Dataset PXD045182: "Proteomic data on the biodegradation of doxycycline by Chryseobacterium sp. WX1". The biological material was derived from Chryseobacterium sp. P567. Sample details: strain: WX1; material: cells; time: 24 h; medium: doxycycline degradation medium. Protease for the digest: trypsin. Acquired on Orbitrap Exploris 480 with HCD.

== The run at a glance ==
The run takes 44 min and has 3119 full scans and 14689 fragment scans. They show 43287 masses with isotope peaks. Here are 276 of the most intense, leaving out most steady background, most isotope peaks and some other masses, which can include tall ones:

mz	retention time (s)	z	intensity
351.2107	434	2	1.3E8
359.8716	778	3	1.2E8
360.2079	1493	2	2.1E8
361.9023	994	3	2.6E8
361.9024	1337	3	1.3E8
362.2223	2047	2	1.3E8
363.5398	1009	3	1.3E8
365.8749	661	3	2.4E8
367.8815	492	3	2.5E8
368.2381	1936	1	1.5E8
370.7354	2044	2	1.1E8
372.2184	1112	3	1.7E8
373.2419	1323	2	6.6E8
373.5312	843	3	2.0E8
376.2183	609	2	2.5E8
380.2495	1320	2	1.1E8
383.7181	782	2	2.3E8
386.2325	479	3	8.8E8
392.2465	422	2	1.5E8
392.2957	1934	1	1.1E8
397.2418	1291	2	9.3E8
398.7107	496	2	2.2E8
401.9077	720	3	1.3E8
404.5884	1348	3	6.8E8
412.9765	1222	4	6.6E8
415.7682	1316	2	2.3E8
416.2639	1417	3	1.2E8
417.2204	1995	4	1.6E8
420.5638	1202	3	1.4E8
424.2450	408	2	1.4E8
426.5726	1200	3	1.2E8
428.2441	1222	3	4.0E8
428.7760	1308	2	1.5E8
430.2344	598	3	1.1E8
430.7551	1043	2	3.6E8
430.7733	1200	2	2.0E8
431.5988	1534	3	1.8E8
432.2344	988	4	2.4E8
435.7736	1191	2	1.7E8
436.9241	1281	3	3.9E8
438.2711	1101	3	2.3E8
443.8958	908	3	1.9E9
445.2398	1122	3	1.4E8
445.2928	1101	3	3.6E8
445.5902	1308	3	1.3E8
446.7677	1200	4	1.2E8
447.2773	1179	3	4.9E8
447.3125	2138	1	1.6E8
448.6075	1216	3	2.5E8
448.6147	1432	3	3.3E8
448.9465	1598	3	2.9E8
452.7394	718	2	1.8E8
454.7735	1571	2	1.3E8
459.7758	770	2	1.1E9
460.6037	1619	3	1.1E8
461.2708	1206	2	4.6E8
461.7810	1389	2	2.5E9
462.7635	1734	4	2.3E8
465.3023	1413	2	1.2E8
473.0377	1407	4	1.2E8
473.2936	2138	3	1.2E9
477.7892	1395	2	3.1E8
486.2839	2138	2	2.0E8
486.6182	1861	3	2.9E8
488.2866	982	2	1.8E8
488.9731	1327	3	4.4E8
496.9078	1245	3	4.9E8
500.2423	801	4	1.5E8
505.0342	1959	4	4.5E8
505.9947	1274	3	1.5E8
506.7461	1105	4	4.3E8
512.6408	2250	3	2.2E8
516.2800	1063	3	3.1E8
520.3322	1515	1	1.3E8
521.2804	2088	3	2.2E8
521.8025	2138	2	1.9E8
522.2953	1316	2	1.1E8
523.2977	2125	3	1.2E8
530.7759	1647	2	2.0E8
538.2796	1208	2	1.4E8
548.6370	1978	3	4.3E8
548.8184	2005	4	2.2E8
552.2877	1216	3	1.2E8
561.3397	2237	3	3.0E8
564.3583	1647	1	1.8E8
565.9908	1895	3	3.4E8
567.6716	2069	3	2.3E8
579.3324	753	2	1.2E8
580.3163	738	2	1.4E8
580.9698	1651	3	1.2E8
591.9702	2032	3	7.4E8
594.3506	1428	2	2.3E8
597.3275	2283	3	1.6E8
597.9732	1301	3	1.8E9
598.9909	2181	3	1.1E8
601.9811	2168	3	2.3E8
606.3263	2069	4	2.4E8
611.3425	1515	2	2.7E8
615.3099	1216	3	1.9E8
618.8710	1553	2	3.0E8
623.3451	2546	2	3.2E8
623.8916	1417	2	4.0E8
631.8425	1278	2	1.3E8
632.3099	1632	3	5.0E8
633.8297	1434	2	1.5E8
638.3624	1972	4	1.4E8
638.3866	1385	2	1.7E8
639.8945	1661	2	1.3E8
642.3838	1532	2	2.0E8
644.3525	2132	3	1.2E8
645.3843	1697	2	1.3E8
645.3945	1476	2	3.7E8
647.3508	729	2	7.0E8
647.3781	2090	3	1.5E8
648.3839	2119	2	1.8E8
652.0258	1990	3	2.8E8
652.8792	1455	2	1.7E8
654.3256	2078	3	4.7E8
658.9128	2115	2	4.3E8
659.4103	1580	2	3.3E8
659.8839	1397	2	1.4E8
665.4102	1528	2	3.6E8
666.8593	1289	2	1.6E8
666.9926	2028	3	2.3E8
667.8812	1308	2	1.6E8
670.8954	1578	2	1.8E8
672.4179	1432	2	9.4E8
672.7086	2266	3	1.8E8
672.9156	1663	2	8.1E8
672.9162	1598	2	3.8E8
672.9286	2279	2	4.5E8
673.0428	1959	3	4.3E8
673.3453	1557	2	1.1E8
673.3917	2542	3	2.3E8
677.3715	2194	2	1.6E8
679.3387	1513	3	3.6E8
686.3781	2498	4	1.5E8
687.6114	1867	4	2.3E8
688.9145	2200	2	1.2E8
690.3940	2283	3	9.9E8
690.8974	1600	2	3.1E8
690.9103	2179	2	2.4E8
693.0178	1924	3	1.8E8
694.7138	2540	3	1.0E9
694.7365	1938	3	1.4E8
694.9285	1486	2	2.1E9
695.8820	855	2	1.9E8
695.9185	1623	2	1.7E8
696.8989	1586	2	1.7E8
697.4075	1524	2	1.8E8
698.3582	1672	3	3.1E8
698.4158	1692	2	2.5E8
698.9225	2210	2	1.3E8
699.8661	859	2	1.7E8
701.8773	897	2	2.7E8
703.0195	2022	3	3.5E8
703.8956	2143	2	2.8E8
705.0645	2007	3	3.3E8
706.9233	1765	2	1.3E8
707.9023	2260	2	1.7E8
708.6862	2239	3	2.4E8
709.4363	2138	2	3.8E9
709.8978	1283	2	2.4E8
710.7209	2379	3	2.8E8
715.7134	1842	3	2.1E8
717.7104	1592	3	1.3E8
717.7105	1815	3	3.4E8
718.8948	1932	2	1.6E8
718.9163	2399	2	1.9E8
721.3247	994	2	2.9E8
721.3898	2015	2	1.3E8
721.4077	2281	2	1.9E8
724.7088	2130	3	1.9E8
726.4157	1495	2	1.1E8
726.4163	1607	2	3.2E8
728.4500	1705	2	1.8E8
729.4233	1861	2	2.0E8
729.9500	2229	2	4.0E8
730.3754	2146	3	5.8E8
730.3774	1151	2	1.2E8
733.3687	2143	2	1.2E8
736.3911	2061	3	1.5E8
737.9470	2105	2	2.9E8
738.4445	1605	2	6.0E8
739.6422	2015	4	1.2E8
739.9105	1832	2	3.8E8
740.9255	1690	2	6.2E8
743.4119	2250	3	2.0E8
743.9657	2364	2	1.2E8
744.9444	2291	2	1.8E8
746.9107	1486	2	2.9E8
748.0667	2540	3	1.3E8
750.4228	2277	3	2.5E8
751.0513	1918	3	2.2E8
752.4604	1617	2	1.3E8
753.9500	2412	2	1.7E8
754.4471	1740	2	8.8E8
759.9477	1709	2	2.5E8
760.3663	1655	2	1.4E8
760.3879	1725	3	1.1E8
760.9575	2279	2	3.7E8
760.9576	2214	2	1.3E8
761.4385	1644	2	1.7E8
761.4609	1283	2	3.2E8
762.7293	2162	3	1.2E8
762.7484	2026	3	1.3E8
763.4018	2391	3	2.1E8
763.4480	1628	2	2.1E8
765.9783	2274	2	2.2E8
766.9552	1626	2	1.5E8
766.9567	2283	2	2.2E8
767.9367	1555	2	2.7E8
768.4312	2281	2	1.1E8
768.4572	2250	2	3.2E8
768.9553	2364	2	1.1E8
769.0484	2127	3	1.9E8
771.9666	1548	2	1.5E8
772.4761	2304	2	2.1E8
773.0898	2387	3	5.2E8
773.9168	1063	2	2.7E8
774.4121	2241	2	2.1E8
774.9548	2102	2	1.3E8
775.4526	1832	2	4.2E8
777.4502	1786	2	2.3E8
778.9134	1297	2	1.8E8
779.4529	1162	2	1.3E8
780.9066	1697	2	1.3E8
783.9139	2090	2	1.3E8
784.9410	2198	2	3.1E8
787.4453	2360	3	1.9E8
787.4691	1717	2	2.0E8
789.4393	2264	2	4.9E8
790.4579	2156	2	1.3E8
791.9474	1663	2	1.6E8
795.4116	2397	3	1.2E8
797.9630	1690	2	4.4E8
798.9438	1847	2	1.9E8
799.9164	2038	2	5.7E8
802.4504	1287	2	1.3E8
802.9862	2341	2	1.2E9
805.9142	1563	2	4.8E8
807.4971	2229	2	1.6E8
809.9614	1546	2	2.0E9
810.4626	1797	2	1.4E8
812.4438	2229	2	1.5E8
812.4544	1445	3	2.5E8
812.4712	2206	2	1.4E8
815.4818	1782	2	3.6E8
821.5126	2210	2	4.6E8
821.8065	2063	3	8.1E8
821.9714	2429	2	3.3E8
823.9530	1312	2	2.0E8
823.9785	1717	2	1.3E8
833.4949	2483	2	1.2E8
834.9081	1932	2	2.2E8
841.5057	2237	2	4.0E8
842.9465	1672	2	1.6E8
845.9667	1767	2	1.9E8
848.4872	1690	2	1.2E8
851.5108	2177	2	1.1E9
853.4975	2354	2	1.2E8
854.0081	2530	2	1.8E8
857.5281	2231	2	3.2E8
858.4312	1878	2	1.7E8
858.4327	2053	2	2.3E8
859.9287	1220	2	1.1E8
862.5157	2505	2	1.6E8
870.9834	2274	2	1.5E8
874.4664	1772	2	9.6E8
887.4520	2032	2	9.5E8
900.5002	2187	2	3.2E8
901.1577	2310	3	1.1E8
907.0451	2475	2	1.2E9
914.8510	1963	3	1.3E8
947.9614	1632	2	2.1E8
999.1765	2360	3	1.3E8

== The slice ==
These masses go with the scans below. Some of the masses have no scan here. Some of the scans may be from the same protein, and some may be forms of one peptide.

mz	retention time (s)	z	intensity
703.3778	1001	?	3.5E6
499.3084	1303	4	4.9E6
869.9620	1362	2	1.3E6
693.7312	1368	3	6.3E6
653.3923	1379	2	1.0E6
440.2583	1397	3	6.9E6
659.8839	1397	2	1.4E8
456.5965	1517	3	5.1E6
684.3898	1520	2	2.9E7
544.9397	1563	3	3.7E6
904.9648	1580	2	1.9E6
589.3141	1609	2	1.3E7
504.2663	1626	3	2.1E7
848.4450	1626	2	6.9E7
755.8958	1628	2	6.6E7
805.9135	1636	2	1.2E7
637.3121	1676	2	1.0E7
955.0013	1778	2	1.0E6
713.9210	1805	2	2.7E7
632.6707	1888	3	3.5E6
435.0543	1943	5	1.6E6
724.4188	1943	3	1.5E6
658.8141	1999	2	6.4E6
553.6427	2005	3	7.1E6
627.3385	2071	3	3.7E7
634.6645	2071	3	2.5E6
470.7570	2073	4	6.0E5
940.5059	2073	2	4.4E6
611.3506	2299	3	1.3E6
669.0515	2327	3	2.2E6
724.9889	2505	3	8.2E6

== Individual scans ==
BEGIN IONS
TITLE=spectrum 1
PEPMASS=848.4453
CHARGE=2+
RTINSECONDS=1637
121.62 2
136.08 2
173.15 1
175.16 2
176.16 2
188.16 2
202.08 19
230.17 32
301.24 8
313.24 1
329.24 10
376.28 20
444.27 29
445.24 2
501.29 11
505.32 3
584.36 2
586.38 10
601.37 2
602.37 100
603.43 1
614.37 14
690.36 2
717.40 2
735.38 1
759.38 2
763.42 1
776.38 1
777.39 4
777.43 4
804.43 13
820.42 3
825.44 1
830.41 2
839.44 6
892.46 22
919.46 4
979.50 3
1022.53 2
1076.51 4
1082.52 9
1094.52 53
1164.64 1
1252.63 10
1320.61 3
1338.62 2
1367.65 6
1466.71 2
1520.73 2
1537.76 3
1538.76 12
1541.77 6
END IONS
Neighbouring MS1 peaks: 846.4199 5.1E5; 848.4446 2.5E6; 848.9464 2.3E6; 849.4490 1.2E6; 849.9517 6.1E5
Peak identities:
mz,ion
602.37,y3
1094.52,b8
230.17,intact tag
444.27,b2
892.46,b6
376.28,y1
614.37,b4
804.43,y5
501.29,b3
1252.63,y9
586.38,a4
329.24,b1
1082.52,y7
301.24,a1
1367.65,y10
839.44,precursor-18(2+)
777.43,b5
919.46,y6
1076.51,b8-18
1320.61,b10
979.50,b7
505.32,y2
717.40,y4
584.36,y3-18
136.08,Imm-Y
Peptide matches:
  [+229.1629]-VDGIYDSDPEK[+229.1629]	99%
From: Uridylate kinase (pyrH, A0A1Z3VZP7, Chryseobacterium indologenes)

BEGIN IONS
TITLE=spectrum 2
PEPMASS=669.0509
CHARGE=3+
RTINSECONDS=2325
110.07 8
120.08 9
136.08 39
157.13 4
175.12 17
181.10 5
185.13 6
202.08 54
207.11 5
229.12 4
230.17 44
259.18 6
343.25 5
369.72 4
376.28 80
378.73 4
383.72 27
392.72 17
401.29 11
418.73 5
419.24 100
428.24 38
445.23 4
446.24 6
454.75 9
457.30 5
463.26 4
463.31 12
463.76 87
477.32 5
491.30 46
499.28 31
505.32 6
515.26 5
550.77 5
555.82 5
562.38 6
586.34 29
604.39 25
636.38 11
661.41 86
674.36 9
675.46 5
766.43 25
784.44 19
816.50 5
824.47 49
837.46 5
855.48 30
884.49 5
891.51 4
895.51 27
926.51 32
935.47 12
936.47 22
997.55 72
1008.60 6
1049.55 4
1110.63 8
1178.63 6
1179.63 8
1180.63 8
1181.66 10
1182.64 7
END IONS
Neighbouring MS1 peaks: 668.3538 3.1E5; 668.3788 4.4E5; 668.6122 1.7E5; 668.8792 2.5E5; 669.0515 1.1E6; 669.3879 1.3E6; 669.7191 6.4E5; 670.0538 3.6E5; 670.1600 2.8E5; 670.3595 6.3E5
Peak identities:
mz,ion
661.41,y4
376.28,y1
997.55,b8
824.47,y5
491.30,y2
230.17,intact tag
136.08,Imm-Y
926.51,b7
855.48,b6
586.34,b3
895.51,y6
604.39,y3
766.43,b5-18
784.44,b5
1181.66,b10
1110.63,b9
185.13,internal AL
1008.60,y7
457.30,b2
837.46,b6-18
343.25,b1
157.13,internal AL-28
229.12,internal LD
Peptide matches:
  [+229.1629]-INEPTAAALAYGLDK[+229.1629]	99%
From: Chaperone protein DnaK (dnaK, A0A411DJJ7, Chryseobacterium indologenes)

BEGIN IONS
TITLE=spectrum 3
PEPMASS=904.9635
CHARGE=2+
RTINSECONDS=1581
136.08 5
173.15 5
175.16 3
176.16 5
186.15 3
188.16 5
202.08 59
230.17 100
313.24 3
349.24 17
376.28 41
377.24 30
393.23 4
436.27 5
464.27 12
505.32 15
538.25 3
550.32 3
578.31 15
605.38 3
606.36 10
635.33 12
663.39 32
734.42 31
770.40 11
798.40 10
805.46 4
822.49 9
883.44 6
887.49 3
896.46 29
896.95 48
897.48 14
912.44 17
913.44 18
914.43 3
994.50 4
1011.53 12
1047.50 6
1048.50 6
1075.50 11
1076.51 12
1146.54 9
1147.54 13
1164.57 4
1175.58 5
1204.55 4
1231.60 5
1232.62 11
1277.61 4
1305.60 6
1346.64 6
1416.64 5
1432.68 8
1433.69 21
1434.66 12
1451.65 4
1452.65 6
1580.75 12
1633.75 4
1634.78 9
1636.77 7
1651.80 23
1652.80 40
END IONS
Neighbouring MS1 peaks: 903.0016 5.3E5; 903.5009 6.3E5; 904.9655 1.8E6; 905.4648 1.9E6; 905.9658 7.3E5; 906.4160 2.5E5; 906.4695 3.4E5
Peak identities:
mz,ion
230.17,intact tag
896.95,precursor-17(2+) iso1
376.28,y1
663.39,y4
734.42,y5
377.24,b1
896.46,precursor-17(2+)
913.44,b6 iso1
912.44,b6
349.24,a1
578.31,b3
505.32,y2
464.27,b2
1011.53,y7
1076.51,b7 iso1
635.33,b4
1075.50,b7
770.40,a5
798.40,b5
606.36,y3
1146.54,b8
1432.68,y11
136.08,Imm-Y
436.27,a2
994.50,y7-17
550.32,a3
Peptide matches:
  [+229.1629]-FSNGYNYAGTEK[+229.1629]	99%
From: LD-carboxypeptidase (EU348_19180, A0A411DS46, Chryseobacterium indologenes)

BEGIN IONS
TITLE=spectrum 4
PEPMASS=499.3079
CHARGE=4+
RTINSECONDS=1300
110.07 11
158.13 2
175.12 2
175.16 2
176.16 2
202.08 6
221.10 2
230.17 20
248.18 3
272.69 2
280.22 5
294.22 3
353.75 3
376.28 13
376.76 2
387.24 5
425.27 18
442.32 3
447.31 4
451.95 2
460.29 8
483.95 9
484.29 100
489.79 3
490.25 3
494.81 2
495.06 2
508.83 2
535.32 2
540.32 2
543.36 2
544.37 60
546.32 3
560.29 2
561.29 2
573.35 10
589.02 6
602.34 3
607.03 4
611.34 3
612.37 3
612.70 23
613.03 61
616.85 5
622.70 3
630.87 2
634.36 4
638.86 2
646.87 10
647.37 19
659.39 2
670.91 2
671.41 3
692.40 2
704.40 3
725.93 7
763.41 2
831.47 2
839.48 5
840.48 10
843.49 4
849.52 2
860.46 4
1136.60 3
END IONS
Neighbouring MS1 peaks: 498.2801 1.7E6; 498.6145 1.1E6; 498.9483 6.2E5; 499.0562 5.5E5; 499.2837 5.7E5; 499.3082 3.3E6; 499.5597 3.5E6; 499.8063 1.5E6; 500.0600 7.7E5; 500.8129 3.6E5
Peak identities:
mz,ion
484.29,b6(3+)
544.37,y3
230.17,intact tag
425.27,b3(2+)
376.28,y1
573.35,y6(2+)
725.93,b6(2+)
447.31,y2
704.40,y8(2+)
602.34,internal DEK[+229.1629]
489.79,b4(2+)
294.22,b1(2+)
659.39,y4
849.52,b3
540.32,b8(3+)
495.06,precursor-18(4+) iso1
508.83,y5(2+)
272.69,y3(2+)
630.87,y7(2+)
494.81,precursor-18(4+)
Peptide matches:
  [+229.1629]-K[+229.1629]FDEK[+229.1629]DPAK[+229.1629]	99%
From: TIGR02757 family protein (EU348_08500, A0A411DU05, Chryseobacterium indologenes)

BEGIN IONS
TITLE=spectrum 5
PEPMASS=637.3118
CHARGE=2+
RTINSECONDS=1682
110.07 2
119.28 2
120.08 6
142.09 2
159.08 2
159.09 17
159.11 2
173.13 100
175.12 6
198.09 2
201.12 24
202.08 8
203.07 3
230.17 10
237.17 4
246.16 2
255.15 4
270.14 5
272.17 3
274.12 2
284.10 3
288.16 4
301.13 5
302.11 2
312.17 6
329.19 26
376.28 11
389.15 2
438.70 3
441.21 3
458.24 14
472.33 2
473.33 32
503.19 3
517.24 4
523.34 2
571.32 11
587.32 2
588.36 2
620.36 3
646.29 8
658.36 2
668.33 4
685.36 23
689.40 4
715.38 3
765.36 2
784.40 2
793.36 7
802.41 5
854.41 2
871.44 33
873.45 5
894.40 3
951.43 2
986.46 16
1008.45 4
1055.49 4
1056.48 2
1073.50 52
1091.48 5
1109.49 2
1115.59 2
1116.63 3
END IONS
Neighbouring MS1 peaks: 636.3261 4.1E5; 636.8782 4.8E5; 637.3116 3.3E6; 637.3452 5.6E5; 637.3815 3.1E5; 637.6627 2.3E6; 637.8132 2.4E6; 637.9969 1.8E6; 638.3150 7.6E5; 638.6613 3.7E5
Peak identities:
mz,ion
173.13,a2
1073.50,y9
871.44,y7
329.19,y3
201.12,b2
685.36,y6
159.09,Imm-W
986.46,y8
458.24,y4
571.32,y5
312.17,y3-17
175.12,y1
301.13,internal WN
270.14,b3-18
288.16,b3
255.15,y2-17
668.33,y6-17
1055.49,y9-18
503.19,internal SDWN
272.17,y2
203.07,internal SD
441.21,y4-17
1056.48,y9-17
854.41,y7-17
389.15,internal SDW
302.11,internal DW
274.12,internal DW-28
Peptide matches:
  SLSDWNIEGPR	99%
From: 2Fe-2S iron-sulfur cluster binding domain-containing protein (EU348_14180, A0A411DPI6, Chryseobacterium indologenes)

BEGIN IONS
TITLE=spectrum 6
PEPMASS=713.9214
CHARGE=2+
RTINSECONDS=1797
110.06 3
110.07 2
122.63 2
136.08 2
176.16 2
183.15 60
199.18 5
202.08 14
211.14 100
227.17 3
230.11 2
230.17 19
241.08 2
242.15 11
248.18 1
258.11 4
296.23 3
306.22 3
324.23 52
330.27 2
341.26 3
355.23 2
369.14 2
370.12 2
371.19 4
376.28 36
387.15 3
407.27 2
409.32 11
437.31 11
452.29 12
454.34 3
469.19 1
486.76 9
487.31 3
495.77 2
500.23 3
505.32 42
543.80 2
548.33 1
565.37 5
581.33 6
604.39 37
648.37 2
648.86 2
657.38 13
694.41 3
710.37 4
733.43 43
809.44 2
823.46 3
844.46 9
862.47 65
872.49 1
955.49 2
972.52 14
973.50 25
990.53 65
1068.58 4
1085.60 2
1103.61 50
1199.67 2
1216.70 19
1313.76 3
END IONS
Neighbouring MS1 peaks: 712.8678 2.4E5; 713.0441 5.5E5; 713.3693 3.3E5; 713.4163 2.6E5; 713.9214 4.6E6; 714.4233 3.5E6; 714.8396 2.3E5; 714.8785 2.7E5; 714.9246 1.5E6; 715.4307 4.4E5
Peak identities:
mz,ion
211.14,b2
990.53,y6
862.47,y5
183.15,a2
324.23,b3
1103.61,y7
733.43,y4
505.32,y2
604.39,y3
376.28,y1
973.50,y6-17
1216.70,y8
230.17,intact tag
972.52,y6-18
657.38,y9(2+)
452.29,internal PIIQ
437.31,b4
242.15,internal IQ
409.32,a4
486.76,y6-18(2+)
844.46,y5-18
581.33,internal PIIQE
199.18,internal II-28
565.37,b5
710.37,internal PIIQEE
371.19,internal IQE
258.11,internal QE
306.22,b3-18
487.31,y2-18
296.23,a3
387.15,internal QEE
1313.76,y9
694.41,b6
823.46,b7
500.23,internal IQEE
227.17,internal II
1085.60,y7-18
369.14,internal QEE-18
355.23,internal IIQ
495.77,y6(2+)
648.86,y9-17(2+)
230.11,internal QE-28
543.80,y7-17(2+)
648.37,y9-18(2+)
1199.67,y8-17
Peptide matches:
  IPIIQEEVEK[+229.1629]	99%
From: Chaperone protein DnaK (dnaK, A0A411DJJ7, Chryseobacterium indologenes)

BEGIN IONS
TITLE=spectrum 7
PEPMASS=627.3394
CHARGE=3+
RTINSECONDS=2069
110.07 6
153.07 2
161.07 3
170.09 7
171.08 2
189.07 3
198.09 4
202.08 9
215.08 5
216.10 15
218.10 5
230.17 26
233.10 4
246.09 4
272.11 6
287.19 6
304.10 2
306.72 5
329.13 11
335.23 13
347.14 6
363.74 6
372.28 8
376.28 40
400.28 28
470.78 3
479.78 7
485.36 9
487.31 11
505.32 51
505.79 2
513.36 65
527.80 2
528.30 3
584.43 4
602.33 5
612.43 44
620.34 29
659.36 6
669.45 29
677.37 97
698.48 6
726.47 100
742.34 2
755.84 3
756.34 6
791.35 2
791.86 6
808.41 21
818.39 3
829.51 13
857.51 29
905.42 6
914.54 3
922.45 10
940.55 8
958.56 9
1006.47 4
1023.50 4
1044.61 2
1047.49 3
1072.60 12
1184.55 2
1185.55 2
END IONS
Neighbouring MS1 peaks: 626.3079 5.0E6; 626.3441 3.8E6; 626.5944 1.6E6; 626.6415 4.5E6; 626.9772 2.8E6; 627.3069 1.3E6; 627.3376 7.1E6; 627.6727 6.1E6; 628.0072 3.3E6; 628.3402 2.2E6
Peak identities:
mz,ion
726.47,b6
677.37,y4
513.36,b3
505.32,y2
612.43,b4
376.28,y1
620.34,y3
857.51,b7
669.45,b5
400.28,b2
230.17,intact tag
808.41,y5
216.10,internal TN
829.51,a7
1072.60,b9
487.31,y2-18
329.13,internal MTN-18
922.45,y6
958.56,b8
485.36,a3
940.55,b8-18
372.28,a2
905.42,y6-17
698.48,a6
659.36,y4-18
347.14,internal MTN
287.19,b1
215.08,internal MT-18
218.10,internal NM-28
602.33,y3-18
1006.47,y7-17
246.09,internal NM
1023.50,y7
233.10,internal MT
198.09,internal TN-18
584.43,a4
189.07,internal GM
161.07,internal GM-28
304.10,internal MGD
1044.61,a9
Peptide matches:
  [+229.1629]-GLIVGGMTNMGDEK[+229.1629]	99%
From: LD-carboxypeptidase (EU348_19180, A0A411DS46, Chryseobacterium indologenes)

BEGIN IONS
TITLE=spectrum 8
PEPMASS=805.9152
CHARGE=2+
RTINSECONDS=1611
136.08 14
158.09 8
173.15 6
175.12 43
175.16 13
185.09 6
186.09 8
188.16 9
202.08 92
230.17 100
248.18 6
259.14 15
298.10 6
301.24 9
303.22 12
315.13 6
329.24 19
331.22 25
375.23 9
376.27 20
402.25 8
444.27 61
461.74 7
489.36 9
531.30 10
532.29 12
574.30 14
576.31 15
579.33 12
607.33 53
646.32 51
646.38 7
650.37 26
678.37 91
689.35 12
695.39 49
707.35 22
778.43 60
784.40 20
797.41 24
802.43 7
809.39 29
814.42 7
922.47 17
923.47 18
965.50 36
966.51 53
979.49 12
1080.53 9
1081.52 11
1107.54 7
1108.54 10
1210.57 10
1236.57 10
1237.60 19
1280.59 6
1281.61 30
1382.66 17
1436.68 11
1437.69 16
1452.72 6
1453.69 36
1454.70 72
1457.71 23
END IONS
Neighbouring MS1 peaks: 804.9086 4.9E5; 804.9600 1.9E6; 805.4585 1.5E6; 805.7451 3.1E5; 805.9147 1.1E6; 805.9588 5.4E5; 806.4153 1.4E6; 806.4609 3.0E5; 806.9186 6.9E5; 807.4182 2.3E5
Peak identities:
mz,ion
230.17,intact tag
646.32,b4
175.12,y1
965.50,y8
809.39,b5
331.22,b1
797.41,precursor-17(2+)
923.47,b6 iso1
922.47,b6
259.14,y2-17
136.08,Imm-Y
303.22,a1
689.35,y6
979.49,b7
1081.52,y9 iso1
531.30,b3
1236.57,b9
375.23,y3
1080.53,y9
158.09,y1-17
402.25,b2
1107.54,b8
802.43,y7
315.13,internal GQE
1280.59,y11
Peptide matches:
  [+229.1629]-TAEDYLGQEVTR	99%
From: Chaperone protein DnaK (dnaK, A0A411DJJ7, Chryseobacterium indologenes)

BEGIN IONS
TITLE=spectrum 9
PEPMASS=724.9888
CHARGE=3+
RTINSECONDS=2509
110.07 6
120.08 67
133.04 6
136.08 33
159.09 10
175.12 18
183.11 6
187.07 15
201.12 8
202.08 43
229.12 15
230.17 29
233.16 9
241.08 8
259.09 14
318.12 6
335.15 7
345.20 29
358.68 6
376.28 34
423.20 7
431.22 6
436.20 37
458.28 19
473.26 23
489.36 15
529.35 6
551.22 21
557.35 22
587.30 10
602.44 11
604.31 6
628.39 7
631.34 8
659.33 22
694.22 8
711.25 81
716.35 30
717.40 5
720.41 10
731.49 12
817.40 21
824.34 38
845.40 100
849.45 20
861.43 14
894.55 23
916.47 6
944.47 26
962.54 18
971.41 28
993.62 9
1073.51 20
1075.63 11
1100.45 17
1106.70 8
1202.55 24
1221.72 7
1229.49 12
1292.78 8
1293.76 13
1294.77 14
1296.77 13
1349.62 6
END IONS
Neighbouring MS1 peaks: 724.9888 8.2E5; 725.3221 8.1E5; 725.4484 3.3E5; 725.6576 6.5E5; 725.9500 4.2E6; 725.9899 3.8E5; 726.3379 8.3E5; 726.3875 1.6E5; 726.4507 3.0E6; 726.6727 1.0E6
Peak identities:
mz,ion
845.40,b5
711.25,y5
120.08,Imm-F
824.34,y6
436.20,y3
716.35,b4
345.20,b1
230.17,intact tag
971.41,y7
944.47,b6
1202.55,b8
473.26,b2
659.33,b3
551.22,y4
817.40,a5
1073.51,b7
175.12,y1
1100.45,y8
187.07,internal GE
229.12,internal EV
259.09,internal EE
1229.49,y9
159.09,Imm-W
201.12,internal EV-28
241.08,internal EE-18
694.22,y5-17
631.34,a3
335.15,y2
318.12,y2-17
133.04,Imm-C(cam)
916.47,a6
1349.62,b9
Peptide matches:
  [+229.1629]-DQWGEVEEFIC[+57.0215]DTC[+57.0215]R	99%
From: 2Fe-2S iron-sulfur cluster binding domain-containing protein (EU348_14180, A0A411DPI6, Chryseobacterium indologenes)

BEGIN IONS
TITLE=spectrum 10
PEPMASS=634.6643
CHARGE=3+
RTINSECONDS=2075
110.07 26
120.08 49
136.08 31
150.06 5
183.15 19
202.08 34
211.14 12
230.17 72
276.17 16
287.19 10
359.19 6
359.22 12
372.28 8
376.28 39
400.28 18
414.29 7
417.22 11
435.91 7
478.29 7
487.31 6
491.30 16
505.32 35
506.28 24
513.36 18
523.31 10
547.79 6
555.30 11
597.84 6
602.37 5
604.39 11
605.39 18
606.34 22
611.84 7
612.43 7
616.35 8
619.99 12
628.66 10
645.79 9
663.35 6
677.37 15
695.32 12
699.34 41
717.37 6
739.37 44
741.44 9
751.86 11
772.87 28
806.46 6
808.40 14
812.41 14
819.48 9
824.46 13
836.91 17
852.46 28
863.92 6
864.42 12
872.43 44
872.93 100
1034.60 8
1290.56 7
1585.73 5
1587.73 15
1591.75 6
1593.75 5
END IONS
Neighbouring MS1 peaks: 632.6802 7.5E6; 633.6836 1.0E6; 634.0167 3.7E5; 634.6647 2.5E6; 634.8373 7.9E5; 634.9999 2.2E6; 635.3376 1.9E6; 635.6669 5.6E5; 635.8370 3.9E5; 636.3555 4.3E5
Relative to scan 7, the neutral mass is about 21.97 Da heavier. The peaks in common include scan 7's b1, b2, b3, b4, y1 and y2.
Peak identities:
mz,ion
230.17,intact tag
376.28,y1
505.32,y2
513.36,b3
400.28,b2
808.40,y13(2+)
695.32,y11(2+)
751.86,y12(2+)
287.19,b1
628.66,precursor-18(3+)
645.79,y10(2+)
372.28,a2
1290.56,y10
612.43,b4
487.31,y2-18
Peptide matches:
  [+229.1629]-GLIVGGMTNMGDEK[+229.1629] with a sodium ion in place of a proton (+21.982 Da) (unlocalised)	90%
From: LD-carboxypeptidase (EU348_19180, A0A411DS46, Chryseobacterium indologenes)

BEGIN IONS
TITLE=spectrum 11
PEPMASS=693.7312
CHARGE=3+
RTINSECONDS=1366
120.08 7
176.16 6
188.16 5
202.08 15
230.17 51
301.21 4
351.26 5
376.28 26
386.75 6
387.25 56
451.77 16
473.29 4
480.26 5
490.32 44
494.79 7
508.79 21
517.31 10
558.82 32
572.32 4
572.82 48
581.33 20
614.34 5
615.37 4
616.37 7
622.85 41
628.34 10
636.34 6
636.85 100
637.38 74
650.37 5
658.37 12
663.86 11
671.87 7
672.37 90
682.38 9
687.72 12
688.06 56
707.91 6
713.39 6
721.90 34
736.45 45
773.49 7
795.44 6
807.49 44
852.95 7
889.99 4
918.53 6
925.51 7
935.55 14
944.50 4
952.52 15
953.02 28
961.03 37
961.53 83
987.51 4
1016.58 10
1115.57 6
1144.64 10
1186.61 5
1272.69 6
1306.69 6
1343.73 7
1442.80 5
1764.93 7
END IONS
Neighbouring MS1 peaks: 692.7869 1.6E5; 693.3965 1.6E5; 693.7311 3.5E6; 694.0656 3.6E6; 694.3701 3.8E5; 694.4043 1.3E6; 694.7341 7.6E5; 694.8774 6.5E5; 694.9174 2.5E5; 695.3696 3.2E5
Peak identities:
mz,ion
636.85,b7(2+)
672.37,b8(2+)
637.38,y3
688.06,precursor-17(3+)
387.25,b3(2+)
230.17,intact tag
572.82,b6(2+)
736.45,y4
490.32,y2
807.49,y5
721.90,b9(2+)
376.28,y1
508.79,b5(2+)
451.77,b4(2+)
935.55,y6
687.72,precursor-18(3+)
663.86,b8-17(2+)
1016.58,b5
628.34,b7-17(2+)
1144.64,b6
120.08,Imm-F
773.49,b3
1343.73,b8
795.44,b10(2+)
1306.69,y9
1272.69,b7
713.39,b9-17(2+)
918.53,y6-17
1442.80,b9
301.21,b1
473.29,y2-17
889.99,y11(2+)
Peptide matches:
  [+229.1629]-AK[+229.1629]DENQQAVFNK[+229.1629]	98%
From: TROVE domain-containing protein (EU348_14645, A0A411DPQ4, Chryseobacterium indologenes)

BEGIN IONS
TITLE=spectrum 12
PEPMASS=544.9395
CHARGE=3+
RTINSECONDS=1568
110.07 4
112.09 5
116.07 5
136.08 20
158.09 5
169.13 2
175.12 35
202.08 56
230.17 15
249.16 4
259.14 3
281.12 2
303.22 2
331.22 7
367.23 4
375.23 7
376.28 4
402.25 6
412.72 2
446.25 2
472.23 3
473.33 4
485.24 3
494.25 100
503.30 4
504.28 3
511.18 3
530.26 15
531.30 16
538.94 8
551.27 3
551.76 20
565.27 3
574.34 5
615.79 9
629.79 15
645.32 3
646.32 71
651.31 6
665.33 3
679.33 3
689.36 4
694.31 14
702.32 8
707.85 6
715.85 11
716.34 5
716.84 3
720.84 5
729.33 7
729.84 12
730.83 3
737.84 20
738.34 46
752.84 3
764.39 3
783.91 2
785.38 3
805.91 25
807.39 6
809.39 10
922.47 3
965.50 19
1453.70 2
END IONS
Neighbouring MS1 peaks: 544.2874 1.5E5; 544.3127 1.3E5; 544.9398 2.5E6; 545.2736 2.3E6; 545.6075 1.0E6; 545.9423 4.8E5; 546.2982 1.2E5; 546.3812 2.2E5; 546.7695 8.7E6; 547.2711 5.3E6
Peak identities: -
Peptide matches: unknown

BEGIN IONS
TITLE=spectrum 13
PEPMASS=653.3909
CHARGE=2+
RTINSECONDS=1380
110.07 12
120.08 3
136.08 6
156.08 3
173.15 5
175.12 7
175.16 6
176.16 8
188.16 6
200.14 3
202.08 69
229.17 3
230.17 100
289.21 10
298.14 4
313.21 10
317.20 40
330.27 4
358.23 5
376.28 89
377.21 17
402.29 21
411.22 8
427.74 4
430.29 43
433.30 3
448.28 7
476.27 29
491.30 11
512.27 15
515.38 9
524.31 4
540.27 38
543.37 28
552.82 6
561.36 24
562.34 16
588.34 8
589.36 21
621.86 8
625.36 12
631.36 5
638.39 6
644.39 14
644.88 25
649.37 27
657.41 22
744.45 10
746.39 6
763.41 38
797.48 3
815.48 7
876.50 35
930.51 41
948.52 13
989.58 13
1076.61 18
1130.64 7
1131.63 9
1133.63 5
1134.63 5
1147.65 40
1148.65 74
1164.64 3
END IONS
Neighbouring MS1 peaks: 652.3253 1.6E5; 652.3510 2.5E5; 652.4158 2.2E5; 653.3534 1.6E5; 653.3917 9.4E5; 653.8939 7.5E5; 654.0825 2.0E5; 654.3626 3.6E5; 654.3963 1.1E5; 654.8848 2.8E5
Peak identities:
mz,ion
230.17,intact tag
376.28,y1
430.29,b2
930.51,b7
317.20,b1
763.41,y5
876.50,y6
543.37,b3
649.37,y4
644.88,precursor-17(2+)
657.41,b4
402.29,a2
562.34,y3
644.39,precursor-18(2+)
989.58,y7
491.30,y2
744.45,b5
289.21,a1
515.38,a3
815.48,b6
746.39,y5-17
631.36,y4-18
797.48,b6-18
Peptide matches:
  [+229.1629]-SIINSADK[+229.1629]	99%
From: TIGR02757 family protein (EU348_08500, A0A411DU05, Chryseobacterium indologenes)

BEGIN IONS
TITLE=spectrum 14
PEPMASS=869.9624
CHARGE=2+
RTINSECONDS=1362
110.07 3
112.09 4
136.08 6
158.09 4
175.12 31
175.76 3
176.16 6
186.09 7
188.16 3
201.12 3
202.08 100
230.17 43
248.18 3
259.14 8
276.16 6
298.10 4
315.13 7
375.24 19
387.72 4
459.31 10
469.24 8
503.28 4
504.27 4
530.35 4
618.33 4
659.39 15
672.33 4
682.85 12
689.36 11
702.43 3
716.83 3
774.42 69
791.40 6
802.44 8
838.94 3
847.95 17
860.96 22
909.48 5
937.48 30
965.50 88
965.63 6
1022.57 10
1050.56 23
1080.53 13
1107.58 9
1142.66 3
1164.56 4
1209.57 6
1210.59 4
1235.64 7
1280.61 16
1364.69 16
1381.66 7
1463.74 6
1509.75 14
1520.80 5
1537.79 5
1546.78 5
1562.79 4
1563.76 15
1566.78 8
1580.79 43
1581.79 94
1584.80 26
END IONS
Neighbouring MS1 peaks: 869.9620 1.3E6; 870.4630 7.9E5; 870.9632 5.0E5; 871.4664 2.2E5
Compared with scan 8, the neutral mass is about 128.09 Da heavier. Recurring here: that scan's y1, y3, y6, y7, y8, y9 and y11. Moved by the same mass: that scan's b1 to 459.31 (b2 here), b2 to 530.35 (b3 here), b3 to 659.39 (b4 here), b4 to 774.42 (b5 here), b5 to 937.48 (b6 here).
Peak identities:
mz,ion
965.50,y8
774.42,b5
230.17,intact tag
175.12,y1
937.48,b6
1050.56,b7
860.96,precursor-18(2+)
375.24,y3
1364.69,b10
1280.61,y11
659.39,b4
1080.53,y9
682.85,b10(2+)
689.36,y6
1022.57,a7
459.31,b2
1107.58,b8
259.14,y2-17
802.44,y7
469.24,b6(2+)
1235.64,b9
1381.66,y12
315.13,internal GQE
186.09,internal GQ
276.16,y2
1463.74,b11
136.08,Imm-Y
1209.57,y10
1546.78,b12-18
112.09,Imm-R-17
158.09,y1-17
530.35,b3
618.33,b9(2+)
672.33,y6-17
504.27,y4
201.12,internal VT
Peptide matches:
  [+229.1629]-KTAEDYLGQEVTR	55%
  K[+229.1629]TAEDYLGQEVTR	45%
Localization is not certain.
From: Chaperone protein DnaK (dnaK, A0A411DJJ7, Chryseobacterium indologenes)

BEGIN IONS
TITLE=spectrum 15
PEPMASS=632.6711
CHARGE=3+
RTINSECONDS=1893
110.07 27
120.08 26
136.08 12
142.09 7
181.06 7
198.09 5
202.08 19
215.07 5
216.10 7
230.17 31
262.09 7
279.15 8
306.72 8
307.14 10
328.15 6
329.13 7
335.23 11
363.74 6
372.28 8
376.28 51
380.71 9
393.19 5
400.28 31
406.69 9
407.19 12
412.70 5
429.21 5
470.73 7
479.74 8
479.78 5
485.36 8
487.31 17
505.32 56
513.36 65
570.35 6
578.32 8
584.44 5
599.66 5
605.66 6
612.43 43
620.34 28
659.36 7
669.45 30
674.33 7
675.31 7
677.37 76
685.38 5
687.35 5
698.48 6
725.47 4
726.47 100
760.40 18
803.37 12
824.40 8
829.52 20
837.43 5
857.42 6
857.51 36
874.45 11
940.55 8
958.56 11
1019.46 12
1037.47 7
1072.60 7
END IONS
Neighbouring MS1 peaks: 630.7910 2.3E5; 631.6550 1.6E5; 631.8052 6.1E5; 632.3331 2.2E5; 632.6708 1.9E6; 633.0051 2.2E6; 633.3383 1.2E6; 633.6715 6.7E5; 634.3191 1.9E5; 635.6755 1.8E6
Compared with scan 7, the neutral mass is about 16.00 Da heavier. The peaks in common include that scan's b6, b7, b8, b9, y1, y2, y3 and y4. Moved by the same mass: scan 7's y5 to 824.40.
Peak identities:
mz,ion
726.47,b6
677.37,y4
513.36,b3
505.32,y2
376.28,y1
612.43,b4
857.51,b7
400.28,b2
230.17,intact tag
669.45,b5
620.34,y3
829.52,a7
760.40,y5-64
487.31,y2-18
874.45,y6-64
958.56,b8
380.71,y5-64(2+)
824.40,y5
485.36,a3
940.55,b8-18
372.28,a2
216.10,internal TN
1072.60,b9
659.36,y4-18
262.09,internal NM[+15.9949]
698.48,a6
412.70,y5(2+)
198.09,internal TN-18
584.44,a4
Peptide matches:
  [+229.1629]-GLIVGGMTNM[+15.9949]GDEK[+229.1629]	99%
From: LD-carboxypeptidase (EU348_19180, A0A411DS46, Chryseobacterium indologenes)

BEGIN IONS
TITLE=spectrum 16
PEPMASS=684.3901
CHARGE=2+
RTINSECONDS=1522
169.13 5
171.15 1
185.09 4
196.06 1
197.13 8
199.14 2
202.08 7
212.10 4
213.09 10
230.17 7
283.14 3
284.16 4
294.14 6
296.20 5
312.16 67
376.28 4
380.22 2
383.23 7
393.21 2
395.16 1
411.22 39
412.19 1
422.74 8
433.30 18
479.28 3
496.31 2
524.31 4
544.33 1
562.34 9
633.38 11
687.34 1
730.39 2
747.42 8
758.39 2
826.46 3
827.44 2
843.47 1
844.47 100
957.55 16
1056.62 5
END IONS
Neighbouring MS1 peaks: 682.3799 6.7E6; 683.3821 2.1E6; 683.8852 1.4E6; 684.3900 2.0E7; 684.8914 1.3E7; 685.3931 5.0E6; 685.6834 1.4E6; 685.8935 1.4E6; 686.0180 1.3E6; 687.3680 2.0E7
Peak identities:
mz,ion
844.47,y6
312.16,b3
411.22,b4
433.30,y2
957.55,y7
633.38,y4
213.09,b2
562.34,y3
197.13,internal PV
747.42,y5
422.74,y6(2+)
383.23,a4
230.17,intact tag
294.14,b3-18
1056.62,y8
169.13,internal PV-28
296.20,internal PVV
376.28,y1
185.09,a2
524.31,b5
212.10,internal PN
284.16,a3
479.28,y7(2+)
283.14,internal PNA
826.46,y6-18
827.44,y6-17
496.31,a5
199.14,internal VV
393.21,b4-18
730.39,y5-17
171.15,internal VV-28
412.19,internal PNAE
544.33,y3-18
Peptide matches:
  DPVVIPNAEGK[+229.1629]	99%
From: Chaperone protein DnaK (dnaK, A0A411DJJ7, Chryseobacterium indologenes)

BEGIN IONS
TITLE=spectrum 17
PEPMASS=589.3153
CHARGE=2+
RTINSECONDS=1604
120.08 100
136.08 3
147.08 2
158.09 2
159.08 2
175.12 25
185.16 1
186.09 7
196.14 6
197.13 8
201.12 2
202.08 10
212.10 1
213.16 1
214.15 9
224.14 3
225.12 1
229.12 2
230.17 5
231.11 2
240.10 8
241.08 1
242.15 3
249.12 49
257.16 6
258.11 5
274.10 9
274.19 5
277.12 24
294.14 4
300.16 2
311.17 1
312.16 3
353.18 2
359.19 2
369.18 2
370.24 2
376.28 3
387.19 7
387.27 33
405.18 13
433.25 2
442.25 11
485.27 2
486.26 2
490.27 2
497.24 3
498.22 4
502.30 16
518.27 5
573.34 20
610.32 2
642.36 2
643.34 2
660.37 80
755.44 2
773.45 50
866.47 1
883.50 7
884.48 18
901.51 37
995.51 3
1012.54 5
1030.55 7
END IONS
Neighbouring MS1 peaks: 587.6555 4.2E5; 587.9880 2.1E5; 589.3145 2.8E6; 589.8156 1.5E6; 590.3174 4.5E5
Peak identities:
mz,ion
120.08,Imm-F
660.37,y6
773.45,y7
249.12,a2
901.51,y8
387.27,y3
175.12,y1
277.12,b2
573.34,y5
884.48,y8-17
502.30,y4
405.18,b3
442.25,y8-18(2+)
274.10,internal SAD
214.15,internal QL-28
240.10,internal EQ-18
883.50,y8-18
1030.55,y9
387.19,internal LSAD
257.16,y2-17
274.19,y2
518.27,b4
258.11,internal EQ
1012.54,y9-18
242.15,internal QL
158.09,y1-17
159.08,internal SA
485.27,y4-17
370.24,y3-17
201.12,internal LS
300.16,internal ADL
229.12,internal DL
643.34,y6-17
755.44,y7-18
642.36,y6-18
185.16,internal LV-28
213.16,internal LV
Peptide matches:
  FEQLSADLVR	99%
From: Chaperone protein DnaK (dnaK, A0A411DJJ7, Chryseobacterium indologenes)

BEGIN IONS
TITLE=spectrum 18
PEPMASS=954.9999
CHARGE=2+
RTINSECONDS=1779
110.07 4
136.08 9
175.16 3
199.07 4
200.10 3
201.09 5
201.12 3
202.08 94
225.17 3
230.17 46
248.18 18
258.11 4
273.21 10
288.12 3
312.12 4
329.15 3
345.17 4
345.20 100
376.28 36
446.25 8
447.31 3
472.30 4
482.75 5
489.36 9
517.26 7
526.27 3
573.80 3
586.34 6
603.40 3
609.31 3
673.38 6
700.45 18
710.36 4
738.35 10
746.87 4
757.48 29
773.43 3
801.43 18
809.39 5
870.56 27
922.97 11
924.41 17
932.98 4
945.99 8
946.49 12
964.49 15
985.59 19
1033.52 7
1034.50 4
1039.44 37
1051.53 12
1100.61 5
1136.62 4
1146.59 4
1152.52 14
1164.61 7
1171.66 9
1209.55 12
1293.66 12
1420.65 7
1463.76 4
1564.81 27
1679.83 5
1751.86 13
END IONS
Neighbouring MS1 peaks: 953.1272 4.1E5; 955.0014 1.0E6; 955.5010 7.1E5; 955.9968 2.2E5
Peak identities:
mz,ion
345.20,b1
230.17,intact tag
1039.44,b7
376.28,y1
757.48,y5
870.56,y6
1564.81,y12
985.59,y7
700.45,y4
924.41,b6
1152.52,b8
946.49,precursor-17(2+)
1209.55,b9
738.35,b4
489.36,y2
1171.66,y9
136.08,Imm-Y
945.99,precursor-18(2+)
446.25,b2
1420.65,b11
809.39,b5
1100.61,y8
201.09,internal EA
1463.76,y11
710.36,a4
609.31,b3
603.40,y3
Peptide matches:
  [+229.1629]-N[+0.9840]TYEADDLGPNIK[+229.1629]	99%
From: 2Fe-2S iron-sulfur cluster binding domain-containing protein (EU348_14180, A0A411DPI6, Chryseobacterium indologenes)

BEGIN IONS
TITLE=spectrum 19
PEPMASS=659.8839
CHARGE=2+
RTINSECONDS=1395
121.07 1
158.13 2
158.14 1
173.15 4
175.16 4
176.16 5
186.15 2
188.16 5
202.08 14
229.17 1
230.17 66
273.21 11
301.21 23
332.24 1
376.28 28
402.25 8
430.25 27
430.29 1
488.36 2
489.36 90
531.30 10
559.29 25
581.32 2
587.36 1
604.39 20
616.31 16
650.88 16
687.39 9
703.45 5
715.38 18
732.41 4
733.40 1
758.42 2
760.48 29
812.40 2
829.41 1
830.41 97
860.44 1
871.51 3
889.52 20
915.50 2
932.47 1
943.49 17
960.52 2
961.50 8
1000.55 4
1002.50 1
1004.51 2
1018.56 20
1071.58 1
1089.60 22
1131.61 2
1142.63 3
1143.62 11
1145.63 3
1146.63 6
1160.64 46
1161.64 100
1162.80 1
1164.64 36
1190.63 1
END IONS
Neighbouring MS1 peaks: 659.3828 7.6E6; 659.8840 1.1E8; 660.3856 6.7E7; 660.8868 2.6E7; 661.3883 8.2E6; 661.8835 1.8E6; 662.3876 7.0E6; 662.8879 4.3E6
Peak identities:
mz,ion
830.41,b6
489.36,y2
230.17,intact tag
760.48,y5
376.28,y1
430.25,b2
559.29,b3
301.21,b1
604.39,y3
889.52,y6
1018.56,y7
715.38,b5
943.49,b7
616.31,b4
650.88,precursor-18(2+)
273.21,a1
531.30,a3
687.39,a5
402.25,a2
703.45,y4
1000.55,y7-18
871.51,y6-18
915.50,a7
812.40,b6-18
587.36,y3-17
Peptide matches:
  [+229.1629]-AEEGVDLK[+229.1629]	99%
From: Chaperone protein DnaK (dnaK, A0A411DJJ7, Chryseobacterium indologenes)

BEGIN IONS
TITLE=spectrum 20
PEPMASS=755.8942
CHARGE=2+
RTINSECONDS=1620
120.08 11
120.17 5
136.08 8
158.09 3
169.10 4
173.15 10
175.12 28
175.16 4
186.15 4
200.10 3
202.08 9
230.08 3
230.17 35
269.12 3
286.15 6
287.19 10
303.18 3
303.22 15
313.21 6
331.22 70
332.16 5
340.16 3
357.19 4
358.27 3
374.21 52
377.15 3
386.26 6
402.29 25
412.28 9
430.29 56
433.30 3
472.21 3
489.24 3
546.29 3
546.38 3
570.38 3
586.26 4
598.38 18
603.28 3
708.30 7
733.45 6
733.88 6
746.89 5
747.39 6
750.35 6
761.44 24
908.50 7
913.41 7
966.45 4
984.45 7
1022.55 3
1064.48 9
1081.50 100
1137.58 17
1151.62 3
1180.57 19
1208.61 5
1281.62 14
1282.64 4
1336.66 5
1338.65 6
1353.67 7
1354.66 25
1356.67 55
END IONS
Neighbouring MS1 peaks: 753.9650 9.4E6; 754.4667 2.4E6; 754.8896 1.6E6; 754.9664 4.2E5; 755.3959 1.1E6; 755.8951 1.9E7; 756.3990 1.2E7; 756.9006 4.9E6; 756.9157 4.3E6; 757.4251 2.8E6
Peak identities:
mz,ion
1081.50,y9
331.22,b1
430.29,b2
374.21,y3
230.17,intact tag
175.12,y1
402.29,a2
761.44,b5
1180.57,y10
598.38,b4
1137.58,b8
303.22,a1
120.08,Imm-F
412.28,b2-18
1064.48,y9-17
136.08,Imm-Y
913.41,y7
708.30,internal PAYFND
984.45,y8
908.50,b6
286.15,y2-17
750.35,y6
733.45,a5
747.39,precursor-17(2+)
746.89,precursor-18(2+)
332.16,internal PAY
1208.61,b9
1336.66,b10
169.10,internal PA
586.26,y5-17
357.19,y3-17
158.09,y1-17
489.24,y4
303.18,y2
377.15,internal FND
1022.55,b7
603.28,y5
570.38,a4
230.08,internal ND
472.21,y4-17
200.10,internal AQ
Peptide matches:
  [+229.1629]-TVPAYFNDAQR	99%
From: Chaperone protein DnaK (dnaK, A0A411DJJ7, Chryseobacterium indologenes)

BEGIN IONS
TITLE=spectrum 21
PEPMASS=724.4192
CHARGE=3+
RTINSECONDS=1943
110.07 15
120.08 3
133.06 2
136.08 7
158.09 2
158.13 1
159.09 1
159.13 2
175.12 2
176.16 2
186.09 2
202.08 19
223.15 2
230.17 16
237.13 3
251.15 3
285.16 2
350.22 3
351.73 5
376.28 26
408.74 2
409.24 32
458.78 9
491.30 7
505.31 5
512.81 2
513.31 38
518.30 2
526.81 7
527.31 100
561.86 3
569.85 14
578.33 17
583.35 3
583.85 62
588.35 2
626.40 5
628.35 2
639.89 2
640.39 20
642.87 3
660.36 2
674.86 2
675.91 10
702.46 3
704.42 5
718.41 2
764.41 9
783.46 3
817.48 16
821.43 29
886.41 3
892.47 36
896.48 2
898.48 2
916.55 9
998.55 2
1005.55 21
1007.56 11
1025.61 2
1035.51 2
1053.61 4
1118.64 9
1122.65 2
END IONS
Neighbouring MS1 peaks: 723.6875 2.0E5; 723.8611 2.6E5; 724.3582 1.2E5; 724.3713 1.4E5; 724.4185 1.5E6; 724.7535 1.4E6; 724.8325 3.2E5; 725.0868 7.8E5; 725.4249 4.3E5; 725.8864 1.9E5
Peak identities:
mz,ion
527.31,b5(2+)
583.85,b6(2+)
892.47,y6
409.24,b3(2+)
821.43,y5
376.28,y1
1005.55,y7
640.39,b7(2+)
578.33,y3
230.17,intact tag
817.48,b3
110.07,Imm-H
675.91,b8(2+)
764.41,y4
916.55,b4
458.78,b4(2+)
1118.64,y8
491.30,y2
351.73,b2(2+)
704.42,b9(2+)
1053.61,b5
702.46,b2
237.13,internal VH
251.15,internal HL
350.22,internal VHL
518.30,b5-18(2+)
898.48,b12(2+)
223.15,internal HL-28
1025.61,a5
628.35,y9(2+)
718.41,precursor-18(3+)
159.09,Imm-W
Peptide matches:
  [+229.1629]-K[+229.1629]N[+0.9840]DVHLIAGWSDK[+229.1629]	99%
From: TROVE domain-containing protein (EU348_14645, A0A411DPQ4, Chryseobacterium indologenes)

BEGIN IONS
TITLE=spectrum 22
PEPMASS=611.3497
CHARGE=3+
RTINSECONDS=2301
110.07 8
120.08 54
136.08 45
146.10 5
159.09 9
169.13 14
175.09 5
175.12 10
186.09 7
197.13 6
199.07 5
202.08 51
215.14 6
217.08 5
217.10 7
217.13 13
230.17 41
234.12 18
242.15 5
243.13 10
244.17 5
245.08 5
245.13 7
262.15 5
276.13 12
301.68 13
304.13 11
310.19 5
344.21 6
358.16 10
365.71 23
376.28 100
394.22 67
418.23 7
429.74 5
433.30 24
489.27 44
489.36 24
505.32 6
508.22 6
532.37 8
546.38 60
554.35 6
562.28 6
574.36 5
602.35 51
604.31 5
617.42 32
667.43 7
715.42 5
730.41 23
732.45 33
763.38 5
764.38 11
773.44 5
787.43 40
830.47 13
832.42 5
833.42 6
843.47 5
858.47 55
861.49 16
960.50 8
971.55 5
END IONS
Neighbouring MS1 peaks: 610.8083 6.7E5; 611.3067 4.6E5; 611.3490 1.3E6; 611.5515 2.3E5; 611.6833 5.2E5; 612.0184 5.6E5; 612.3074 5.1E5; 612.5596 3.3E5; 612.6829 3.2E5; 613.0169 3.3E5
Peak identities:
mz,ion
376.28,y1
546.38,y3
858.47,b7
602.35,b4
489.27,b3
230.17,intact tag
787.43,b6
732.45,y5
617.42,y4
489.36,y2
730.41,b5
861.49,y6
830.47,a7
358.16,internal LED
243.13,internal LE
418.23,b2
186.09,internal QG
215.14,internal LE-28
574.36,a4
971.55,b8
843.47,y6-18
242.15,internal LQ
245.08,internal ED
217.08,internal ED-28
715.42,y5-17
Peptide matches:
  [+229.1629]-GMALQGALEDAGIK[+229.1629]	99%
From: Uridylate kinase (pyrH, A0A1Z3VZP7, Chryseobacterium indologenes)

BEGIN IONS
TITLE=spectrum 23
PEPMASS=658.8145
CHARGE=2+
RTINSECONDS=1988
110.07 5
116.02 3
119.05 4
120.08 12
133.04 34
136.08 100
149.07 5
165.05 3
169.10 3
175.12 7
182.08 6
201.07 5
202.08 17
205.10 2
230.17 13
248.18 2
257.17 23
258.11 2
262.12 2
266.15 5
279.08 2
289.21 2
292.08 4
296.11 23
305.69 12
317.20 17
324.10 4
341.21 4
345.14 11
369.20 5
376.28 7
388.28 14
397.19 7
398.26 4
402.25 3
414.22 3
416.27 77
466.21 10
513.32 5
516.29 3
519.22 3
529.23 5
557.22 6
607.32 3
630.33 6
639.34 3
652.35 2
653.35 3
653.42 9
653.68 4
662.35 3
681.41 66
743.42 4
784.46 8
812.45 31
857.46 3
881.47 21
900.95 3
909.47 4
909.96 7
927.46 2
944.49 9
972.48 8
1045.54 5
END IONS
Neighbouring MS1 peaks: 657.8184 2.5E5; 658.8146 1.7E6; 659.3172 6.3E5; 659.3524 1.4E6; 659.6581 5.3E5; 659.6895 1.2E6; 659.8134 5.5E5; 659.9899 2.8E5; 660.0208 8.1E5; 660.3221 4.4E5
Peak identities:
mz,ion
136.08,Imm-Y
416.27,b2
681.41,b5
133.04,Imm-C(cam)
812.45,b6
296.11,internal C[+57.0215]Y-28
317.20,b1
388.28,a2
230.17,intact tag
345.14,y2
944.49,a7
653.42,a5
784.46,a6
972.48,b7
397.19,internal PPAM
557.22,internal PPAMC[+57.0215]
182.08,y1
266.15,internal PPA
513.32,b3
398.26,b2-18
292.08,internal MC[+57.0215]
324.10,internal C[+57.0215]Y
169.10,internal PA
289.21,a1
Peptide matches:
  [+229.1629]-SVPPAMC[+57.0215]YY	99%
From: 2Fe-2S iron-sulfur cluster binding domain-containing protein (EU348_14180, A0A411DPI6, Chryseobacterium indologenes)

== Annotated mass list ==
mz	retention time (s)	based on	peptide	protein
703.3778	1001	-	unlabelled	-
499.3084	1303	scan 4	[+229.1629]-K[+229.1629]FDEK[+229.1629]DPAK[+229.1629]	TIGR02757 family protein (A0A411DU05)
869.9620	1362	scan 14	[+229.1629]-KTAEDYLGQEVTR (site uncertain)	dnaK
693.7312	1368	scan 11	[+229.1629]-AK[+229.1629]DENQQAVFNK[+229.1629]	TROVE domain-containing protein (A0A411DPQ4)
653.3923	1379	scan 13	[+229.1629]-SIINSADK[+229.1629]	TIGR02757 family protein (A0A411DU05)
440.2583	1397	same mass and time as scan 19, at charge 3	[+229.1629]-AEEGVDLK[+229.1629]	dnaK
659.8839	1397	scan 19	[+229.1629]-AEEGVDLK[+229.1629]	dnaK
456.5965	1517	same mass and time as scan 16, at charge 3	DPVVIPNAEGK[+229.1629]	dnaK
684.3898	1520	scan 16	DPVVIPNAEGK[+229.1629]	dnaK
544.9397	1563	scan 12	unlabelled	-
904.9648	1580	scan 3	[+229.1629]-FSNGYNYAGTEK[+229.1629]	LD-carboxypeptidase (A0A411DS46)
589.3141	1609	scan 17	FEQLSADLVR	dnaK
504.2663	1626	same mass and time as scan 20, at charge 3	[+229.1629]-TVPAYFNDAQR	dnaK
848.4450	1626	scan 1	[+229.1629]-VDGIYDSDPEK[+229.1629]	pyrH
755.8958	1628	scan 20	[+229.1629]-TVPAYFNDAQR	dnaK
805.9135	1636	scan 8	[+229.1629]-TAEDYLGQEVTR	dnaK
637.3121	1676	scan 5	SLSDWNIEGPR	2Fe-2S iron-sulfur cluster binding domain-containing protein (A0A411DPI6)
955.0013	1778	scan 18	[+229.1629]-N[+0.9840]TYEADDLGPNIK[+229.1629]	2Fe-2S iron-sulfur cluster binding domain-containing protein (A0A411DPI6)
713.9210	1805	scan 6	IPIIQEEVEK[+229.1629]	dnaK
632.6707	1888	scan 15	[+229.1629]-GLIVGGMTNM[+15.9949]GDEK[+229.1629]	LD-carboxypeptidase (A0A411DS46)
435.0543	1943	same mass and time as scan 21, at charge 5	[+229.1629]-K[+229.1629]N[+0.9840]DVHLIAGWSDK[+229.1629]	TROVE domain-containing protein (A0A411DPQ4)
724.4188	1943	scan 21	[+229.1629]-K[+229.1629]N[+0.9840]DVHLIAGWSDK[+229.1629]	TROVE domain-containing protein (A0A411DPQ4)
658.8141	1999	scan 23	[+229.1629]-SVPPAMC[+57.0215]YY	2Fe-2S iron-sulfur cluster binding domain-containing protein (A0A411DPI6)
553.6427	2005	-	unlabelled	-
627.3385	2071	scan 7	[+229.1629]-GLIVGGMTNMGDEK[+229.1629]	LD-carboxypeptidase (A0A411DS46)
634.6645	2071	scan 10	[+229.1629]-GLIVGGMTNMGDEK[+229.1629] plus a sodium ion in place of a proton (+21.982 Da), site not determined	LD-carboxypeptidase (A0A411DS46)
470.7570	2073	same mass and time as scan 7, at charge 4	[+229.1629]-GLIVGGMTNMGDEK[+229.1629]	LD-carboxypeptidase (A0A411DS46)
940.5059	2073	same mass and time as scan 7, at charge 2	[+229.1629]-GLIVGGMTNMGDEK[+229.1629]	LD-carboxypeptidase (A0A411DS46)
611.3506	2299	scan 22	[+229.1629]-GMALQGALEDAGIK[+229.1629]	pyrH
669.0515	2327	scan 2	[+229.1629]-INEPTAAALAYGLDK[+229.1629]	dnaK
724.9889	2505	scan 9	[+229.1629]-DQWGEVEEFIC[+57.0215]DTC[+57.0215]R	2Fe-2S iron-sulfur cluster binding domain-containing protein (A0A411DPI6)

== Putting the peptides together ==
- Scans 1 and 22: 2 peptides of Uridylate kinase (pyrH, A0A1Z3VZP7, Chryseobacterium indologenes). These scans cover residues 82-95 and 161-171 of its 235 residues.
- Scans 2, 6, 8, 14, 16, 17, 19 and 20: 8 peptides of Chaperone protein DnaK (dnaK, A0A411DJJ7, Chryseobacterium indologenes). These scans cover residues 23-33, 123-135, 139-149, 167-181, 240-247, 299-308 and 340-349 of its 632 residues.
- Scans 3, 7, 10 and 15: 2 peptides of LD-carboxypeptidase (EU348_19180, A0A411DS46, Chryseobacterium indologenes). These scans cover residues 54-65 and 235-248 of its 309 residues.
- Scans 4 and 13: 2 peptides of TIGR02757 family protein (EU348_08500, A0A411DU05, Chryseobacterium indologenes). These scans cover residues 57-64 and 232-240 of its 255 residues.
- Scans 5, 9, 18 and 23: 4 peptides of 2Fe-2S iron-sulfur cluster binding domain-containing protein (EU348_14180, A0A411DPI6, Chryseobacterium indologenes). These scans cover residues 36-44, 146-158, 266-280 and 285-295 of its 332 residues.
- Scans 11 and 21: 2 peptides of TROVE domain-containing protein (EU348_14645, A0A411DPQ4, Chryseobacterium indologenes). These scans cover residues 178-189 and 470-482 of its 505 residues.